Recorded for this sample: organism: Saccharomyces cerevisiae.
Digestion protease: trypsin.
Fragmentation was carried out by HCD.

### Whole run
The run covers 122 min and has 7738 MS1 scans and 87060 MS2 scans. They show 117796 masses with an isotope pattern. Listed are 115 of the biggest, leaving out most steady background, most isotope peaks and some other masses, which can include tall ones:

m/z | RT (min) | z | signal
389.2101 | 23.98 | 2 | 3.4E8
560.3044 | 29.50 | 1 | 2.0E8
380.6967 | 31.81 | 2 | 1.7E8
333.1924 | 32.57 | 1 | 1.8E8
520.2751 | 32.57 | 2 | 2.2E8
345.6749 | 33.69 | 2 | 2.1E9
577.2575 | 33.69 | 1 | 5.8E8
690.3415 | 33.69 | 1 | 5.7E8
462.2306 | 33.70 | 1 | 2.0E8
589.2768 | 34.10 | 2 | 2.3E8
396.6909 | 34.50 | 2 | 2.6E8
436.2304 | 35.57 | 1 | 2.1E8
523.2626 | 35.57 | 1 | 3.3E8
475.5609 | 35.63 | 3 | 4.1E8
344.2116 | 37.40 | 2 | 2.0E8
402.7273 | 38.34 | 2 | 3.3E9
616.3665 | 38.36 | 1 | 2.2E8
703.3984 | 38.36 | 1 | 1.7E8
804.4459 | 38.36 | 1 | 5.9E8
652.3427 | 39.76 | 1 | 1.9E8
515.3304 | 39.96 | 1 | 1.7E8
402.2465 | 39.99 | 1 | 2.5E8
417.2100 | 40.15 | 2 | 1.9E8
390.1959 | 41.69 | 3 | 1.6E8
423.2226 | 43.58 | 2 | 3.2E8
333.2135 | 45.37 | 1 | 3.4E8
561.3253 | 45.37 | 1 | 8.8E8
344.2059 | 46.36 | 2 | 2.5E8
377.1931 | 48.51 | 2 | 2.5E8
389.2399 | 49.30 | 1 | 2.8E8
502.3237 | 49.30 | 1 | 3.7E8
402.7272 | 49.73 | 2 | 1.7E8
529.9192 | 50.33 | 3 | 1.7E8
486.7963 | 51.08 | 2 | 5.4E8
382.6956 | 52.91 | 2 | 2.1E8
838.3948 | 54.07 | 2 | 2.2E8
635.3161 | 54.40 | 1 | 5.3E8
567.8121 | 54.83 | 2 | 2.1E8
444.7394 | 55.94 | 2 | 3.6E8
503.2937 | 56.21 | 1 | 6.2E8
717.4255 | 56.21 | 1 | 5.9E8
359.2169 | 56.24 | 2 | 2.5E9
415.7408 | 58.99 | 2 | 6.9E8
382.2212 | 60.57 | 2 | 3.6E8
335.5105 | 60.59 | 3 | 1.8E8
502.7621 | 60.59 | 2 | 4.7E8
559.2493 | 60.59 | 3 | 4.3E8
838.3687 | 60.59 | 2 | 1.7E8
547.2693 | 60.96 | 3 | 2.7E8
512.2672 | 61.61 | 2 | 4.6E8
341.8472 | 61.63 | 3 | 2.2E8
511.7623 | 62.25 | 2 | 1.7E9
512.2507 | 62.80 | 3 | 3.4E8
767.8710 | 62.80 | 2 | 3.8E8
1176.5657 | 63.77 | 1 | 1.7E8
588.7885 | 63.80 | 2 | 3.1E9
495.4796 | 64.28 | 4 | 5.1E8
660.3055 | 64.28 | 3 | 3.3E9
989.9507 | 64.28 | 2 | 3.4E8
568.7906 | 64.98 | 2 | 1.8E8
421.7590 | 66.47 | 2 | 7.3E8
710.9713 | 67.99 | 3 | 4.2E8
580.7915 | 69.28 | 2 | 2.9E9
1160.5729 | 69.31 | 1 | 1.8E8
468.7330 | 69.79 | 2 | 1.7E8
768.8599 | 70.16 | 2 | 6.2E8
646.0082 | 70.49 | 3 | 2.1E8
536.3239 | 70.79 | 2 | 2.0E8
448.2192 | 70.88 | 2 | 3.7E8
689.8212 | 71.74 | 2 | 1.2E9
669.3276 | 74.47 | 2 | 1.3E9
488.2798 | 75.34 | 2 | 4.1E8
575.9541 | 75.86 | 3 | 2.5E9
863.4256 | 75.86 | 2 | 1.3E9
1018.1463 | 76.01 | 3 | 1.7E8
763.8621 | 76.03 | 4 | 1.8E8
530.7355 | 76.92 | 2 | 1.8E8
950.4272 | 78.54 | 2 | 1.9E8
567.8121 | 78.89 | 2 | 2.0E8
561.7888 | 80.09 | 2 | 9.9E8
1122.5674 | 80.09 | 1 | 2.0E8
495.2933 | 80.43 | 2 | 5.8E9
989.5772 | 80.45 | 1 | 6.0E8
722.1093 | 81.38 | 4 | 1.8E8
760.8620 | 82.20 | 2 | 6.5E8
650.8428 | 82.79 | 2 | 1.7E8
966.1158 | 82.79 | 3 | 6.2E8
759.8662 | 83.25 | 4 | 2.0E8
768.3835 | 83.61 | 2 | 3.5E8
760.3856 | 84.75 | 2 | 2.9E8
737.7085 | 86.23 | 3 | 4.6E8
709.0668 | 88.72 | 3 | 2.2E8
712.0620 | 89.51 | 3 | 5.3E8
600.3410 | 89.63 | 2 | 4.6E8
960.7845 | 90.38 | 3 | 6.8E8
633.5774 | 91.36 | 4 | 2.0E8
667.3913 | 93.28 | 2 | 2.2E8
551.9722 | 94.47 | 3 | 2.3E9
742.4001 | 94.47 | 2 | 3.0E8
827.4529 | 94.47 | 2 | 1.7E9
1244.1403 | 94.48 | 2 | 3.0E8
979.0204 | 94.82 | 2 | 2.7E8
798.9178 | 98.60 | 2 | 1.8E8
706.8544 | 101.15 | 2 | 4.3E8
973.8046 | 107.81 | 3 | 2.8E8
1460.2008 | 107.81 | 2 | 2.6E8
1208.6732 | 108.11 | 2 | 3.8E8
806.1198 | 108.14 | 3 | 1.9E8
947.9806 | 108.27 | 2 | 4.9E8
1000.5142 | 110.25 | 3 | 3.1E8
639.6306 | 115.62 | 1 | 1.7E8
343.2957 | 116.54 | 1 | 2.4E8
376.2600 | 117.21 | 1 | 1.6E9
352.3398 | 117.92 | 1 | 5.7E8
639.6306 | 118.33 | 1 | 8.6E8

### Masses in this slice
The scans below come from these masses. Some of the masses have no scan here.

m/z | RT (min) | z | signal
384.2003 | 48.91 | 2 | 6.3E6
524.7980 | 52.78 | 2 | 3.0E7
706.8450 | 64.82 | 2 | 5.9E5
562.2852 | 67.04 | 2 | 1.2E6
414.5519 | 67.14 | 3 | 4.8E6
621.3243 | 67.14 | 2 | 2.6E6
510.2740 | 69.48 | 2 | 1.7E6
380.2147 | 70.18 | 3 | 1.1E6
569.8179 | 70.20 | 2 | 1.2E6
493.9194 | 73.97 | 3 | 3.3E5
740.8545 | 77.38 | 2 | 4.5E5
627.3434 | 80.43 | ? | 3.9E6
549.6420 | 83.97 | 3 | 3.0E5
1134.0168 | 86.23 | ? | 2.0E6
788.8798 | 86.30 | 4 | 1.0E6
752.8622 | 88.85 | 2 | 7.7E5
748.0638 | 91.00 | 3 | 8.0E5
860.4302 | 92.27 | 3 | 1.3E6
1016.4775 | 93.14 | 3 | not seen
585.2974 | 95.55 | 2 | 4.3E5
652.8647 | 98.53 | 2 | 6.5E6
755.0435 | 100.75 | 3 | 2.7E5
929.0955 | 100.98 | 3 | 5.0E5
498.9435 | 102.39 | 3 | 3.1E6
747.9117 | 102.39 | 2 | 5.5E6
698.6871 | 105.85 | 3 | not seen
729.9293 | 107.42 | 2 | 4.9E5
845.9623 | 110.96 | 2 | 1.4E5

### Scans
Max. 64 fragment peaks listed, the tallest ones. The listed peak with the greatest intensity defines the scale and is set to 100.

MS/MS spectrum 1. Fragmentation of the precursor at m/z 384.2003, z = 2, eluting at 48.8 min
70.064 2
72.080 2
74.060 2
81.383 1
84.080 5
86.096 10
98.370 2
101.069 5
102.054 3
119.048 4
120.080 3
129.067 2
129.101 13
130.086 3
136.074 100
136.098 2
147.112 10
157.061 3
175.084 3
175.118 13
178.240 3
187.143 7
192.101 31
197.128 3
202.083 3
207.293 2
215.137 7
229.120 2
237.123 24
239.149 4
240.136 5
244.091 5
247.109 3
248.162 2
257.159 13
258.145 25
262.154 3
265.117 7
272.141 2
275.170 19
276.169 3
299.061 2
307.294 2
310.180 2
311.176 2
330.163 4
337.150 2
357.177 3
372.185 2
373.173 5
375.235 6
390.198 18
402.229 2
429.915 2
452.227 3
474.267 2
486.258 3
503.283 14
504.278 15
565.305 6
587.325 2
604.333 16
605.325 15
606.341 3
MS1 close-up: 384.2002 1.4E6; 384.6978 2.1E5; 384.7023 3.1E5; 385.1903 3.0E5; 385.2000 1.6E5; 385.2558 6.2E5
Hits: unassigned

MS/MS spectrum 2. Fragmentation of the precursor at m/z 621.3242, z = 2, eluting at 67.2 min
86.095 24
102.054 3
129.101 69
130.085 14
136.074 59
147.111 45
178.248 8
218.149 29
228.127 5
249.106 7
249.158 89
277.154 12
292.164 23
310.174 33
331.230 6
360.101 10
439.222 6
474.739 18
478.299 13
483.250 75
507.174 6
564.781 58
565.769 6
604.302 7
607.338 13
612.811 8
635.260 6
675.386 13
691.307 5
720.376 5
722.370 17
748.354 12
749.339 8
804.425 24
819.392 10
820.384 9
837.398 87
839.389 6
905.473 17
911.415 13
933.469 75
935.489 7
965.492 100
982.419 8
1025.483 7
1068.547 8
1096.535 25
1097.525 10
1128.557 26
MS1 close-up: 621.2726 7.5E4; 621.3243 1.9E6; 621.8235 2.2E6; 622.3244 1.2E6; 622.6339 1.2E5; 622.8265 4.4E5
Hits:
* IYKDDEFLAK - 99%
Assignments: 147.111 y1; 218.149 y2; 331.230 y3; 478.299 y4; 607.338 y5; 722.370 y6; 837.398 y7; 965.492 y8; 483.250 y8++; 1128.557 y9; 564.781 y9++; 277.154 b2; 911.415 b7; 129.101 y1-H2O; 130.085 y1-NH3; 819.392 y7-H2O; 474.739 y8-NH3++; 249.158 a2; 612.811 parent-NH3++; 292.164 internal YK; 360.101 internal DDE; 507.174 internal DDEF; 86.095 Imm-L/I; 102.054 Imm-E; 136.074 Imm-Y

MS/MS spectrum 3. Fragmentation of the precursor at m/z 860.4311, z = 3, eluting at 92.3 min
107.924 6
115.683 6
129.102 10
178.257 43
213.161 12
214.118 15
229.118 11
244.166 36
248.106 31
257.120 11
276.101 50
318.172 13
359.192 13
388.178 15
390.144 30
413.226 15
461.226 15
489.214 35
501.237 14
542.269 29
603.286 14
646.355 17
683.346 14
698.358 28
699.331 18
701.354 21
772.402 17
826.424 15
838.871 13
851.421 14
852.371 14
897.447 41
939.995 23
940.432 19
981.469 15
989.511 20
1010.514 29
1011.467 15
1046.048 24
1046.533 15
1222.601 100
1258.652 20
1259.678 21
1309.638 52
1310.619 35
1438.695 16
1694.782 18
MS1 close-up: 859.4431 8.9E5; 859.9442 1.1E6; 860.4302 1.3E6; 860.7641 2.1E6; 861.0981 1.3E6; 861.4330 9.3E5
Hits:
* TC[+71.0371]NVLVAIEQQSPDIAQGVHEEK - 90%
Assignments: 698.358 y6; 897.447 y8; 1010.514 y9; 1222.601 y11; 1309.638 y12; 1694.782 y15; 989.511 y18++; 1046.048 y19++; 276.101 b2; 390.144 b3; 489.214 b4; 701.354 b6; 772.402 b7; 129.102 y1-H2O; 388.178 y3-NH3; 603.286 y11-NH3++; 683.346 b6-H2O; 248.106 a2; 213.161 internal VL; 214.118 internal NV; 229.118 internal DI

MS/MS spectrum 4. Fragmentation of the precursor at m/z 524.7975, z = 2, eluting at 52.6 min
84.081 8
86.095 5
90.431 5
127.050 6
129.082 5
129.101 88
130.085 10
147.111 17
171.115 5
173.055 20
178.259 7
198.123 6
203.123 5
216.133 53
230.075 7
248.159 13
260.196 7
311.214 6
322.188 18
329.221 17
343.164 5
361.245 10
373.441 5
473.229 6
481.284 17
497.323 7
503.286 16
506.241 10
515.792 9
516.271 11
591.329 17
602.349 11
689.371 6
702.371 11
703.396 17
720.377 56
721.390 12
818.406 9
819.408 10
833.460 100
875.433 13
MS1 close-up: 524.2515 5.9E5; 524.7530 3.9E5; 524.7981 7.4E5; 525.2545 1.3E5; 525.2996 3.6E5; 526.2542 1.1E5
Hits: unassigned

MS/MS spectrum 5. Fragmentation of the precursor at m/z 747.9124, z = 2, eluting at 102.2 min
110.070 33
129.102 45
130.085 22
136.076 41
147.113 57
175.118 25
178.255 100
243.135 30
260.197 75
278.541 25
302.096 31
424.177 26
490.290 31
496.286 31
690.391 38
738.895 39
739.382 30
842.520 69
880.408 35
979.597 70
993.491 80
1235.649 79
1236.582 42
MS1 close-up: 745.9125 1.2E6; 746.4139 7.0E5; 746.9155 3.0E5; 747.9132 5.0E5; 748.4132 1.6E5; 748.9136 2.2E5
Hits:
* DGETLHNLLLELK - 99%
Assignments: 147.113 y1; 260.197 y2; 842.520 y7; 979.597 y8; 490.290 y8++; 690.391 y12++; 302.096 b3; 880.408 b8; 993.491 b9; 1235.649 b11; 129.102 y1-H2O; 130.085 y1-NH3; 738.895 parent-H2O++; 739.382 parent-NH3++; 110.070 Imm-H

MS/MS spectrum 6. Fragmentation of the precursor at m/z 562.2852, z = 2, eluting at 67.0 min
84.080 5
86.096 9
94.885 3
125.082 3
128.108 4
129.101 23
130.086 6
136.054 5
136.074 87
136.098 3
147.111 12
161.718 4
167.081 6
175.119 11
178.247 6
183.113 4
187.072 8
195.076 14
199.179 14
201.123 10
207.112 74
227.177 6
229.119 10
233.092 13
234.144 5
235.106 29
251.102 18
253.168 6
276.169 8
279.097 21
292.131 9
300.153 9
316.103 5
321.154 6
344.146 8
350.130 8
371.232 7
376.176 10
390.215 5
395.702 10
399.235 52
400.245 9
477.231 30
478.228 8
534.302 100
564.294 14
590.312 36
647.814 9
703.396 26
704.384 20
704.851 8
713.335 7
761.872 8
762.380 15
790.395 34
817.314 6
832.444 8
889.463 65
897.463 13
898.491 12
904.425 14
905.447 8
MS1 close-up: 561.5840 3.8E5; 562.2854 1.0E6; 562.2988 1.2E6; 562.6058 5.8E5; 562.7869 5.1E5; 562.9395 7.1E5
Hits:
* AYGELITNDK - 99%
Assignments: 147.111 y1; 376.176 y3; 477.231 y4; 590.312 y5; 703.396 y6; 832.444 y7; 889.463 y8; 235.106 b2; 292.131 b3; 129.101 y1-H2O; 130.086 y1-NH3; 207.112 a2; 300.153 internal GEL; 84.080 Imm-K-NH3; 86.096 Imm-L/I; 136.074 Imm-Y

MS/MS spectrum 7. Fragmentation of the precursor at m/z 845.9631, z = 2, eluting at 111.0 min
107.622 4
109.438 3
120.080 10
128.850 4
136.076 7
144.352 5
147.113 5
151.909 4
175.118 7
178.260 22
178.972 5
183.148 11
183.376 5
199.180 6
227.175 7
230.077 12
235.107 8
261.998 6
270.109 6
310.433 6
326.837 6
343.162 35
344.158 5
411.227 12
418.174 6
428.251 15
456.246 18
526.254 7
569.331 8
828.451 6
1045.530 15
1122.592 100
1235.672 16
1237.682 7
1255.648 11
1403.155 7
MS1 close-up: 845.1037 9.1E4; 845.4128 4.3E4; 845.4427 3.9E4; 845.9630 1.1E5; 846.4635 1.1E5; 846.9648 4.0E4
Hits:
* LN(+0.98)NILPFINDIFTR - 50%
* LNN(+0.98)ILPFINDIFTR - 25%
These differ only in where the modification sits.
Assignments (top candidate): 175.118 y1; 1122.592 y9; 1235.672 y10; 343.162 b3; 456.246 b4; 569.331 b5; 428.251 a4; 199.180 internal IL-CO; 227.175 internal IL; 230.077 internal N(+0.98)N; 120.080 Imm-F

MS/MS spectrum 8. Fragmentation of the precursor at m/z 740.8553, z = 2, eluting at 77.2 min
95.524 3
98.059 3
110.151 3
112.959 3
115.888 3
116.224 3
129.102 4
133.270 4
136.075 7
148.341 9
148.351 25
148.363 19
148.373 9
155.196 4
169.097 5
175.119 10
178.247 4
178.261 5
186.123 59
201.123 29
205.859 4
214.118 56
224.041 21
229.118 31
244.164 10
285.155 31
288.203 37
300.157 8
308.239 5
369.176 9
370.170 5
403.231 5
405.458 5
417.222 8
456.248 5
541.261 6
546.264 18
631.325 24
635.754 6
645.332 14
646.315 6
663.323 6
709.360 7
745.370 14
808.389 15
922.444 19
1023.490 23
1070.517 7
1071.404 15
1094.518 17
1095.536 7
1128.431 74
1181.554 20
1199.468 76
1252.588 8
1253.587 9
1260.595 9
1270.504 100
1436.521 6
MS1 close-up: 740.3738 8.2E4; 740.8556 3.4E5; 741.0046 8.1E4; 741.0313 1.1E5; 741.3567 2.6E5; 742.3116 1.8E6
Hits:
* DLASATNYVEGNAR - 99%
Assignments: 175.119 y1; 417.222 y4; 546.264 y5; 645.332 y6; 808.389 y7; 922.444 y8; 1023.490 y9; 1094.518 y10; 1181.554 y11; 1252.588 y12; 229.118 b2; 300.157 b3; 369.176 b4-H2O; 541.261 b6-H2O; 201.123 a2; 136.075 Imm-Y; 1253.587 y12 iso1

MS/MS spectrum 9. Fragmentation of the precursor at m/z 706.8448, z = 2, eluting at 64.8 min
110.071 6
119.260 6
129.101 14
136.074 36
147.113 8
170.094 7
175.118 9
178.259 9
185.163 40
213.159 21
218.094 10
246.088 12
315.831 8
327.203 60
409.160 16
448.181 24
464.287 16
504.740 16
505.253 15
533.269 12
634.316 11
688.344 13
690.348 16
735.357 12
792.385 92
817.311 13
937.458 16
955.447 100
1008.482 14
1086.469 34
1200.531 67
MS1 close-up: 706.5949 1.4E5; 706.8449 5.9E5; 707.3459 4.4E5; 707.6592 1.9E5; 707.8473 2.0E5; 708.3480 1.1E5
Hits:
* IVNMYGTTETQR - 99%
Assignments: 175.118 y1; 533.269 y4; 634.316 y5; 735.357 y6; 792.385 y7; 955.447 y8; 1200.531 y10; 213.159 b2; 327.203 b3; 185.163 a2; 136.074 Imm-Y

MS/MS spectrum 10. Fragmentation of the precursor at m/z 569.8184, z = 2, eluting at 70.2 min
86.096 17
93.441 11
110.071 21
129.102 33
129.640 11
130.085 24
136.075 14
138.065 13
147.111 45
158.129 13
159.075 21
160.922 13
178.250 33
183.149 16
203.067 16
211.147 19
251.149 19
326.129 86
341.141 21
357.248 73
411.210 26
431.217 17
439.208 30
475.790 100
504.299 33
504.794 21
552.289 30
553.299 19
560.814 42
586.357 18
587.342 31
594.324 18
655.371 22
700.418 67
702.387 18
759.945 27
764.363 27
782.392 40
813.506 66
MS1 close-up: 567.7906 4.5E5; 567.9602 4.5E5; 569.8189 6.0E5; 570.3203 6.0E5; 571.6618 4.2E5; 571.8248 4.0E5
Hits:
* MGHLLTEPLK - 99%
Assignments: 147.111 y1; 357.248 y3; 587.342 y5; 700.418 y6; 813.506 y7; 475.790 y8++; 504.299 y9++; 326.129 b3; 439.208 b4; 552.289 b5; 782.392 b7; 129.102 y1-H2O; 130.085 y1-NH3; 764.363 b7-H2O; 431.217 b8-H2O++; 560.814 parent-H2O++; 251.149 internal HL; 86.096 Imm-L/I; 110.071 Imm-H

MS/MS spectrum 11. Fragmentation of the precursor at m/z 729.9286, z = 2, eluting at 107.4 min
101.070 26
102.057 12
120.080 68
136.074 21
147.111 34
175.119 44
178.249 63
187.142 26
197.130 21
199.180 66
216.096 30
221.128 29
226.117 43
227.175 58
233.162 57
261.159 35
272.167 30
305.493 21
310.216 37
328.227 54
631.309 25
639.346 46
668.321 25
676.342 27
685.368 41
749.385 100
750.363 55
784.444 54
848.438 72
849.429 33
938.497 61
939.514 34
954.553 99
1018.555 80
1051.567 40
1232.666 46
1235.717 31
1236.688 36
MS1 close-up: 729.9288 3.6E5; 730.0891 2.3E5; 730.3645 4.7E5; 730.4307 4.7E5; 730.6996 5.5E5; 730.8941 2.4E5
Hits:
* LLTLGLVWQLM(+15.99)R - 99%
Assignments: 175.119 y1; 749.385 y5; 848.438 y6; 1018.555 y8; 1232.666 y10; 227.175 b2; 328.227 b3; 784.444 y6-CH4SO; 954.553 y8-CH4SO; 310.216 b3-H2O; 199.180 a2; 101.070 Imm-Q

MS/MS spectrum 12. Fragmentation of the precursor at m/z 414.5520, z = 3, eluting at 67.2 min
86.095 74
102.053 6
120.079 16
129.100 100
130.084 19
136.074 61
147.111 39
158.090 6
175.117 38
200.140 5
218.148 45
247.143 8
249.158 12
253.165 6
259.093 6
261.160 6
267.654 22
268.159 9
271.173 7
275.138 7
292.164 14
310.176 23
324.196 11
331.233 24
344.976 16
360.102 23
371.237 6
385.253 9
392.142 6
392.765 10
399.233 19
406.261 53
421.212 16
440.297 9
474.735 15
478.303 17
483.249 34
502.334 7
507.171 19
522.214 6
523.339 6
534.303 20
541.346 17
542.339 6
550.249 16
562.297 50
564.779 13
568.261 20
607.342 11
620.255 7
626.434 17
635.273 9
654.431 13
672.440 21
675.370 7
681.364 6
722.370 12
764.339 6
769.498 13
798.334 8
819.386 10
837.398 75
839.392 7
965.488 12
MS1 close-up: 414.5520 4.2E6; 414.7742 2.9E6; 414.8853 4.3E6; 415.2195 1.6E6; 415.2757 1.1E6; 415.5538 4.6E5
Same neutral mass as scan 2, in a different charge state and at about the same time. Shared peaks include scan 2's y3, y4, y5, y6, y7, y8, y8++ and y9++.
Hits:
* IYKDDEFLAK - 99%
Assignments: 147.111 y1; 218.148 y2; 331.233 y3; 478.303 y4; 607.342 y5; 722.370 y6; 837.398 y7; 965.488 y8; 483.249 y8++; 564.779 y9++; 764.339 b6; 129.100 y1-H2O; 130.084 y1-NH3; 200.140 y2-H2O; 819.386 y7-H2O; 474.735 y8-NH3++; 249.158 a2; 261.160 internal FL; 292.164 internal YK; 360.102 internal DDE; 392.142 internal DEF; 507.171 internal DDEF; 522.214 internal YKDD; 86.095 Imm-L/I; 102.053 Imm-E; 120.079 Imm-F; 136.074 Imm-Y

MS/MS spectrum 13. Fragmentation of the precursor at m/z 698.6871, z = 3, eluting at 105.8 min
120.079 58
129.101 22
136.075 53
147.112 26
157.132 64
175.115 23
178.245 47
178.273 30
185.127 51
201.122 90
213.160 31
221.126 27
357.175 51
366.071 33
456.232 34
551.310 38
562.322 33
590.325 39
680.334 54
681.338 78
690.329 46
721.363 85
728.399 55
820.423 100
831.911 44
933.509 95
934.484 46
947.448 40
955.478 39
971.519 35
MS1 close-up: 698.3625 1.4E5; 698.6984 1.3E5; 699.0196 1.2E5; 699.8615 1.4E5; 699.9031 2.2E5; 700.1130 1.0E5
Hits: unknown

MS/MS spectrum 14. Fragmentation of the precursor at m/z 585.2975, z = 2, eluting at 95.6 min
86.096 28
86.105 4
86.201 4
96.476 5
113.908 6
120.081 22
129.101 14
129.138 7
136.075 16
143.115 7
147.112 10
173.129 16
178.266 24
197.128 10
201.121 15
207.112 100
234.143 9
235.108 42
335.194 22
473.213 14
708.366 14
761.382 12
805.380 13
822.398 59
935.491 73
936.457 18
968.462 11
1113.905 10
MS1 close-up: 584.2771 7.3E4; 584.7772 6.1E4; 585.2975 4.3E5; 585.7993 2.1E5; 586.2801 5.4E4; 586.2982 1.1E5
Hits:
* SFLNEMLTSK - 99%
Assignments: 147.112 y1; 234.143 y2; 335.194 y3; 708.366 y6; 822.398 y7; 935.491 y8; 235.108 b2; 936.457 b8; 129.101 y1-H2O; 805.380 y7-NH3; 207.112 a2; 86.096 Imm-L/I; 120.081 Imm-F

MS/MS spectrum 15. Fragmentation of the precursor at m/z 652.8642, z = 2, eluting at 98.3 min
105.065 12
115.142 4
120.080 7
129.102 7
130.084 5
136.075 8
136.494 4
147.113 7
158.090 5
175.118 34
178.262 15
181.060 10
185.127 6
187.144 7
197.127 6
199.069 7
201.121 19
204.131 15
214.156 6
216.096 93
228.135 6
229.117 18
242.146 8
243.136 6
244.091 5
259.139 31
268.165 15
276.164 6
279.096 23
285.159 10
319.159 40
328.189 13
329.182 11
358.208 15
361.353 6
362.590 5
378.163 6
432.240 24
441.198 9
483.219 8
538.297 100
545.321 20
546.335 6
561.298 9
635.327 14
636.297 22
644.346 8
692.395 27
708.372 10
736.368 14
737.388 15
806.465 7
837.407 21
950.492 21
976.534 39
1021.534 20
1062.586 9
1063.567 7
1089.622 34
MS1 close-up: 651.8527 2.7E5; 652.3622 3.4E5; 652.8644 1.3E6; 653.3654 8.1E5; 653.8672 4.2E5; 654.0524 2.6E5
Hits:
* SQIGNIFLLN(+0.98)GK - 99%
Assignments: 147.113 y1; 204.131 y2; 319.159 y3; 432.240 y4; 545.321 y5; 692.395 y6; 976.534 y9; 1089.622 y10; 216.096 b2; 329.182 b3; 129.102 y1-H2O; 130.084 y1-NH3; 199.069 b2-NH3; 483.219 b5-NH3; 644.346 parent-NH3++; 120.080 Imm-F

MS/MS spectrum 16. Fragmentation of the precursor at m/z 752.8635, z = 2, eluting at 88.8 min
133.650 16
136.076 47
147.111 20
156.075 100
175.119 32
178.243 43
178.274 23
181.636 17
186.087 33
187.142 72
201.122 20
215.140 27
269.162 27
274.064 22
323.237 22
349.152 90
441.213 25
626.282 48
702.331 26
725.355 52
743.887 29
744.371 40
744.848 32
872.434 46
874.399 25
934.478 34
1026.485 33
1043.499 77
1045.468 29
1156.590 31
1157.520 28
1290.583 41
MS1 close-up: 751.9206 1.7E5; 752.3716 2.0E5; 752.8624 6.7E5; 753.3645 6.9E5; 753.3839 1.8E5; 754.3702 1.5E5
Hits:
* QGYLGNFVNNEIH - 99%
Assignments: 156.075 y1; 269.162 y2; 626.282 y5; 725.355 y6; 872.434 y7; 1043.499 y9; 1156.590 y10; 186.087 b2; 349.152 b3; 136.076 Imm-Y

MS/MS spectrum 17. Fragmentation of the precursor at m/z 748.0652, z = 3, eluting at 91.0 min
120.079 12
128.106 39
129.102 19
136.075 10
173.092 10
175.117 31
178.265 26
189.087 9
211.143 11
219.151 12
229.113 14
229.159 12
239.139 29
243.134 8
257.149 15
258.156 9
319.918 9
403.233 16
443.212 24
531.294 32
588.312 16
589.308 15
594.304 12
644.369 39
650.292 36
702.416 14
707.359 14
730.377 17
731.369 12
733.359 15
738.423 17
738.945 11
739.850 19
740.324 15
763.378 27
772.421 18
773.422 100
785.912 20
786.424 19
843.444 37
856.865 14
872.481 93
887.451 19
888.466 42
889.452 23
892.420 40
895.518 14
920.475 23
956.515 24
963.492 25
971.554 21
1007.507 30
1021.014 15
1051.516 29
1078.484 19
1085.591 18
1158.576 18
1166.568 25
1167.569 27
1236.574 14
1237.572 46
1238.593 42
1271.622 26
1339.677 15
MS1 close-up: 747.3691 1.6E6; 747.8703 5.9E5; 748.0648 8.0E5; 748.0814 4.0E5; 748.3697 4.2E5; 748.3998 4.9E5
Hits:
* IKEETELIEGEVVEIQIDR - 95%
* IKEETEIIEGEVVEIQIDR - 5%
The sequence fits with Ile and with Leu.
Assignments (top candidate): 175.117 y1; 403.233 y3; 531.294 y4; 644.369 y5; 773.422 y6; 872.481 y7; 971.554 y8; 843.444 b7; 956.515 b8; 1085.591 b9; 1271.622 b11; 920.475 b16++

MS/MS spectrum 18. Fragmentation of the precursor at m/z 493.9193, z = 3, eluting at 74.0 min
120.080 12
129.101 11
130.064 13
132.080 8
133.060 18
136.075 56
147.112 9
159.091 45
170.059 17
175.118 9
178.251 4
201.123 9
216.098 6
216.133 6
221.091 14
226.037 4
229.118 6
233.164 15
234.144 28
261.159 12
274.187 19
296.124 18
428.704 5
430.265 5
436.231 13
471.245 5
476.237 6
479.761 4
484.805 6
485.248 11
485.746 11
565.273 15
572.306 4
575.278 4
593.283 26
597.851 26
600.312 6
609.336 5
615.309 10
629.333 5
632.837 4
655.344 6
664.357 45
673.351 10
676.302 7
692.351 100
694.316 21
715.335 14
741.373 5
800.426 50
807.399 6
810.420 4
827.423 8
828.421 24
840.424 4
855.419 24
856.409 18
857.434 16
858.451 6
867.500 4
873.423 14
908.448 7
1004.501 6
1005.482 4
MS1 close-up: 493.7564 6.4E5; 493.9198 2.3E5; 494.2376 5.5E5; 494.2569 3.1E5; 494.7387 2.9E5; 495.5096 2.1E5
Hits:
* SQDKLTLEEFNR - 90%
Assignments: 175.118 y1; 436.231 y3; 565.273 y4; 694.316 y5; 807.399 y6; 908.448 y7; 632.837 y10++; 216.098 b2; 572.306 b5; 673.351 b6; 676.302 y5-H2O; 1004.501 y8-NH3; 655.344 b6-H2O; 120.080 Imm-F

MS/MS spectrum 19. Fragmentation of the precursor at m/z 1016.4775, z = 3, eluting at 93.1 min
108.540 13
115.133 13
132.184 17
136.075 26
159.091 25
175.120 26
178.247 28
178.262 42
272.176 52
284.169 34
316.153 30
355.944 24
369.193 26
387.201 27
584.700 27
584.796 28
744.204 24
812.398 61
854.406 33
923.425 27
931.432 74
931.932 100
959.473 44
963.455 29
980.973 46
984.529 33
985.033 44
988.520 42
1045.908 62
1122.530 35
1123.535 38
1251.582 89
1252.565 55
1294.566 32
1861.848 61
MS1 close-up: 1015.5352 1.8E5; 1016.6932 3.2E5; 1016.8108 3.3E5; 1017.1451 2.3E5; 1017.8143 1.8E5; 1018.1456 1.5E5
Hits:
* WLSAADQSEVVPGNDNIEYFSINEHGR - 90%
Assignments: 175.120 y1; 369.193 y3; 812.398 y7; 959.473 y8; 1122.530 y9; 1251.582 y10; 854.406 y14++; 1861.848 y16; 931.432 y16++; 980.973 y17++; 387.201 b3; 272.176 a2; 316.153 internal SEV; 136.075 Imm-Y; 159.091 Imm-W; 931.932 y16++ iso1; 1123.535 y9 iso1

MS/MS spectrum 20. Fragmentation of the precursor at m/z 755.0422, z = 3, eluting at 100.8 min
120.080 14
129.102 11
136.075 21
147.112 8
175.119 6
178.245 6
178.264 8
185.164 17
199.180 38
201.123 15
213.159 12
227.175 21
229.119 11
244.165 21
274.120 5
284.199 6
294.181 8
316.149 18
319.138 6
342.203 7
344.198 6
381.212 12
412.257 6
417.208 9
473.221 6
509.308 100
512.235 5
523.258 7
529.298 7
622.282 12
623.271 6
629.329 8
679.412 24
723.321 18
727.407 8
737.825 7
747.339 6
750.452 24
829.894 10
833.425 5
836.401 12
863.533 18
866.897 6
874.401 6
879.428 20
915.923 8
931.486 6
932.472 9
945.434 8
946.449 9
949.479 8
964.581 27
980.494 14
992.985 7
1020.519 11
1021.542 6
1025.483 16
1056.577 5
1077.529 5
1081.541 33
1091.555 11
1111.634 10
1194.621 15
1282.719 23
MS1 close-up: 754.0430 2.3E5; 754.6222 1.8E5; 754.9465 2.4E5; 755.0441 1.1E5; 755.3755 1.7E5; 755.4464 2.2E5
Hits:
* PDEAVAYGAAVQAAILTGDESSK - 90%
Assignments: 147.112 y1; 723.321 y7; 836.401 y8; 949.479 y9; 1020.519 y10; 1091.555 y11; 512.235 b5; 874.401 b9; 945.434 b10; 129.102 y1-H2O; 274.120 y5-H2O++; 931.486 y9-H2O; 932.472 y9-NH3; 136.075 Imm-Y

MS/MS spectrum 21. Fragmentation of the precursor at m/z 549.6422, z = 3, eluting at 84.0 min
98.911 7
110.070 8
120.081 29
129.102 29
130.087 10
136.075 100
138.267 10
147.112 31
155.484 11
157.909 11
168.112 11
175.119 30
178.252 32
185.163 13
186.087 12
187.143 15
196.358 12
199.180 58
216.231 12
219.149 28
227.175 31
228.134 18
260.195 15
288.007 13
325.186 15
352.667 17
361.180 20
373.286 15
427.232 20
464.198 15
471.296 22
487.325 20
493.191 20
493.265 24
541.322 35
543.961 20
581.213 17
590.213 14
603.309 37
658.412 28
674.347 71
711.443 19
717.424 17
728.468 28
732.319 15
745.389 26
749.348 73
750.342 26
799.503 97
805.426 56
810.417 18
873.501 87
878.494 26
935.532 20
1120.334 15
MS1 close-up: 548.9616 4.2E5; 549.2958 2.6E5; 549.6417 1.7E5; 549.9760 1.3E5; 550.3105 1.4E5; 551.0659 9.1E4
Hits:
* IKDDNYVAQINILK - 99%
Assignments: 147.112 y1; 260.195 y2; 373.286 y3; 187.143 y3++; 487.325 y4; 728.468 y6; 799.503 y7; 749.348 b6; 129.102 y1-H2O; 130.087 y1-NH3; 711.443 y6-NH3; 732.319 b6-NH3; 543.961 parent-NH3+++; 427.232 internal AQIN; 136.075 Imm-Y

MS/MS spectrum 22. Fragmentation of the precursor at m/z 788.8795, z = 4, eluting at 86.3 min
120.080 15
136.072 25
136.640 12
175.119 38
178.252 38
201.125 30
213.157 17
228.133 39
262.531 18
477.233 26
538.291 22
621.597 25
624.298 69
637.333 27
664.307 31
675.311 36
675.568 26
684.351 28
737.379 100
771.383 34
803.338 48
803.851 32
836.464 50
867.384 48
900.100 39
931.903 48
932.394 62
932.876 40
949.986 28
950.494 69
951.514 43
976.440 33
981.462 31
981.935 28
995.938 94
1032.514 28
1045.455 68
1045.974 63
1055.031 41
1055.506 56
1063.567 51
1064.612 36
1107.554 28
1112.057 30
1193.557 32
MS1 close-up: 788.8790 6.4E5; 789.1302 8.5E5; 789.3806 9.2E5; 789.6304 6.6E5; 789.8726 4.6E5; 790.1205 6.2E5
Hits:
* SMQGVYHNHHNSVNQEQVLNVLFENSK - 90%
Assignments: 477.233 y4; 624.298 y5; 737.379 y6; 836.464 y7; 950.494 y8; 1063.567 y9; 803.338 b7; 867.384 b15++; 931.903 b16++; 621.597 b16+++; 995.938 b17++; 1045.455 b18++; 637.333 y11-NH3++; 213.157 internal VL; 228.133 internal QV; 120.080 Imm-F

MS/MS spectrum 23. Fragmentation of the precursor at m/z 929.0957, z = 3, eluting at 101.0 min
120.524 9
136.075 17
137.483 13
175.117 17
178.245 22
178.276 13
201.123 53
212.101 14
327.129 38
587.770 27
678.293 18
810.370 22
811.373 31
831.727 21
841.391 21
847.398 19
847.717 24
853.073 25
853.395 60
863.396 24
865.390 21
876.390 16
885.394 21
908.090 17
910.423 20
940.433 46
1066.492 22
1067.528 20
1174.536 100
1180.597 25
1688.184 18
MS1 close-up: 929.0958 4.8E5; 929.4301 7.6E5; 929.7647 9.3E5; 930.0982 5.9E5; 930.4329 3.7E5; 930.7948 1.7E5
Hits:
* DIPNDVHDFIGQM(+15.99)LPHEYYFYR - 90%
Assignments: 175.117 y1; 811.373 y5; 940.433 y6; 1174.536 y8; 587.770 y8++; 810.370 y12++; 1066.492 y16++; 201.123 a2; 327.129 internal PND; 136.075 Imm-Y

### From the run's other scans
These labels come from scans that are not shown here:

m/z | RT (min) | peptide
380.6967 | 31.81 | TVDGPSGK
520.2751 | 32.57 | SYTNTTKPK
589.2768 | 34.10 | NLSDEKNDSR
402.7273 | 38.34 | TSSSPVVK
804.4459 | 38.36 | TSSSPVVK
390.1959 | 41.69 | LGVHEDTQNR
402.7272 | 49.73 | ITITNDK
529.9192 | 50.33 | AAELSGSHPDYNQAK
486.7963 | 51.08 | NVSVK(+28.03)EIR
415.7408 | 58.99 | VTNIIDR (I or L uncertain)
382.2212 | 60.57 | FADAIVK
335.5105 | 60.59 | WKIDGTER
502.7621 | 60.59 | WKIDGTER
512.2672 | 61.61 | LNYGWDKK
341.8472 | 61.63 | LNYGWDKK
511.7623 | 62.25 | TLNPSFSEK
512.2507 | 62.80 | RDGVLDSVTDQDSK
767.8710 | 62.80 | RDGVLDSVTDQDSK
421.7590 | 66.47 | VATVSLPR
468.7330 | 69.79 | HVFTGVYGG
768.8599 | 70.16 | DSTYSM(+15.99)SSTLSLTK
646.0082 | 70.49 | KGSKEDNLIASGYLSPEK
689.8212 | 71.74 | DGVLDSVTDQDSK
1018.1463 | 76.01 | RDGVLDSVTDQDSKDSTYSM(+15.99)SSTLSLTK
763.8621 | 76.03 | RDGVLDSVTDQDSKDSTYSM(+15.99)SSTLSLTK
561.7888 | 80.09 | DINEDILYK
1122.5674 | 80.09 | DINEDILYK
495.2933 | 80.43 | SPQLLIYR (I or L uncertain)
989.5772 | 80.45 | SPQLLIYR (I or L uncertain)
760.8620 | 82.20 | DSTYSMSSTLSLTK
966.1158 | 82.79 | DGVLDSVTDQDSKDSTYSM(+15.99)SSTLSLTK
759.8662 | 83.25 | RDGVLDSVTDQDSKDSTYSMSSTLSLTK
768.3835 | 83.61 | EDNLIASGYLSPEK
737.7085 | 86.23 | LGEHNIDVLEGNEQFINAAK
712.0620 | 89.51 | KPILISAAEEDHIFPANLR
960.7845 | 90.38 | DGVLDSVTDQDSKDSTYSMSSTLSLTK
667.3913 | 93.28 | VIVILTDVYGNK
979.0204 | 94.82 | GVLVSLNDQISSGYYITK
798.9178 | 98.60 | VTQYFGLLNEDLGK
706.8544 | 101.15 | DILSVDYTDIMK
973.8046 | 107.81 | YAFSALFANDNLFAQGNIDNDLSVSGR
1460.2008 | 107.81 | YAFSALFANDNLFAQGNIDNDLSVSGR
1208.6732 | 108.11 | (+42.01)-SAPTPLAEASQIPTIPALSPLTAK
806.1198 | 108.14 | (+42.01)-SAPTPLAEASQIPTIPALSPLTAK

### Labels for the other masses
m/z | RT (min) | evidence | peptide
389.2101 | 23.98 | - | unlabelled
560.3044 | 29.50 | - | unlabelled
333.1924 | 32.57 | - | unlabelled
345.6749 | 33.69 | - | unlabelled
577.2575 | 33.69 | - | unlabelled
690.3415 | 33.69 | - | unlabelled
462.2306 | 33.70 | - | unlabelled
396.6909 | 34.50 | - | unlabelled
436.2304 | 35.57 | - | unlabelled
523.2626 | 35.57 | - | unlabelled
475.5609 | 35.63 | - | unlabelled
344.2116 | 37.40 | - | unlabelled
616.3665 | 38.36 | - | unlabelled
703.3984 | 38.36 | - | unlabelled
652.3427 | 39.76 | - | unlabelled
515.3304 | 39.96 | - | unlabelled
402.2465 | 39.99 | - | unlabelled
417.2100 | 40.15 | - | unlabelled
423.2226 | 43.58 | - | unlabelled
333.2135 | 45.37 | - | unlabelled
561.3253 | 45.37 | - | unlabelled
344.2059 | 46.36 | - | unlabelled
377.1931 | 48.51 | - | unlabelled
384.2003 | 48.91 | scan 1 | unlabelled
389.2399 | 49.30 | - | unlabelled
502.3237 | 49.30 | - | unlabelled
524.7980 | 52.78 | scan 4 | unlabelled
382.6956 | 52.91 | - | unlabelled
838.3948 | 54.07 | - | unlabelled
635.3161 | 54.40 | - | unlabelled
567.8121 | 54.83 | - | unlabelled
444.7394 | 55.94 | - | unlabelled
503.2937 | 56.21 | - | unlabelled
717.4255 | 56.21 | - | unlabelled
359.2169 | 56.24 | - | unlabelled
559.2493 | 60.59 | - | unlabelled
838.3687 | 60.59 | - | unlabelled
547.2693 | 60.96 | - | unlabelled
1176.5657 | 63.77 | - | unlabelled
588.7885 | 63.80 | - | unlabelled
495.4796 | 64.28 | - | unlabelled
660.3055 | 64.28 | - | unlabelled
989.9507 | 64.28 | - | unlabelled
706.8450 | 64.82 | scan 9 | IVNMYGTTETQR
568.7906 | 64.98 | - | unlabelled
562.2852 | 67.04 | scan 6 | AYGELITNDK
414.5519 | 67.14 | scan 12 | IYKDDEFLAK
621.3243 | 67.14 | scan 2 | IYKDDEFLAK
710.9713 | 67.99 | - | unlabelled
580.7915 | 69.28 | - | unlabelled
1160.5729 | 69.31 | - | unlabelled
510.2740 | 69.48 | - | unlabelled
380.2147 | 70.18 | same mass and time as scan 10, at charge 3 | MGHLLTEPLK
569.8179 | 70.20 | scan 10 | MGHLLTEPLK
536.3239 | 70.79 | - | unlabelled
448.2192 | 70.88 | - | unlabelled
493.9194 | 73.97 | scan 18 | SQDKLTLEEFNR
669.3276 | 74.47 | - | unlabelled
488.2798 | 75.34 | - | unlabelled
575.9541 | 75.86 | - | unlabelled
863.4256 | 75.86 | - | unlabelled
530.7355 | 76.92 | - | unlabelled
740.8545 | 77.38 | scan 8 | DLASATNYVEGNAR
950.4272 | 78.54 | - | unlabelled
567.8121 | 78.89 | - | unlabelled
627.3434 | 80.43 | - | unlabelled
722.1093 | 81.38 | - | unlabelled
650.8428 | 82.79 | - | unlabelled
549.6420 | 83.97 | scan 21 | IKDDNYVAQINILK
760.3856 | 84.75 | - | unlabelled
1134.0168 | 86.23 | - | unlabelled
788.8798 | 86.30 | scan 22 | SMQGVYHNHHNSVNQEQVLNVLFENSK
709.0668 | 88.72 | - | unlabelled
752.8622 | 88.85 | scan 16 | QGYLGNFVNNEIH
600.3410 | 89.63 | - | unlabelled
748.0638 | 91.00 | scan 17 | IKEETELIEGEVVEIQIDR
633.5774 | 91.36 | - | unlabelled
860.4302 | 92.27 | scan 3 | TC[+71.0371]NVLVAIEQQSPDIAQGVHEEK
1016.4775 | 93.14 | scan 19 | WLSAADQSEVVPGNDNIEYFSINEHGR
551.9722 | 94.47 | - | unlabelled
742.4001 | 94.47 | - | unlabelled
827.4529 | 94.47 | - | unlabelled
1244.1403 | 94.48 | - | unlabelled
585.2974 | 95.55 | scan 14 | SFLNEMLTSK
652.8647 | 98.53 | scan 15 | SQIGNIFLLN(+0.98)GK
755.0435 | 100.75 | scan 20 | PDEAVAYGAAVQAAILTGDESSK
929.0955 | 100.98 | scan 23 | DIPNDVHDFIGQM(+15.99)LPHEYYFYR
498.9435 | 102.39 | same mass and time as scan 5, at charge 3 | DGETLHNLLLELK
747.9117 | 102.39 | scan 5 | DGETLHNLLLELK
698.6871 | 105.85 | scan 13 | unlabelled
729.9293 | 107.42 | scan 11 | LLTLGLVWQLM(+15.99)R
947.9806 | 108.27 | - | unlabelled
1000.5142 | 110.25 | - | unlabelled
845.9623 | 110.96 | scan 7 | LN(+0.98)NILPFINDIFTR (uncertain)
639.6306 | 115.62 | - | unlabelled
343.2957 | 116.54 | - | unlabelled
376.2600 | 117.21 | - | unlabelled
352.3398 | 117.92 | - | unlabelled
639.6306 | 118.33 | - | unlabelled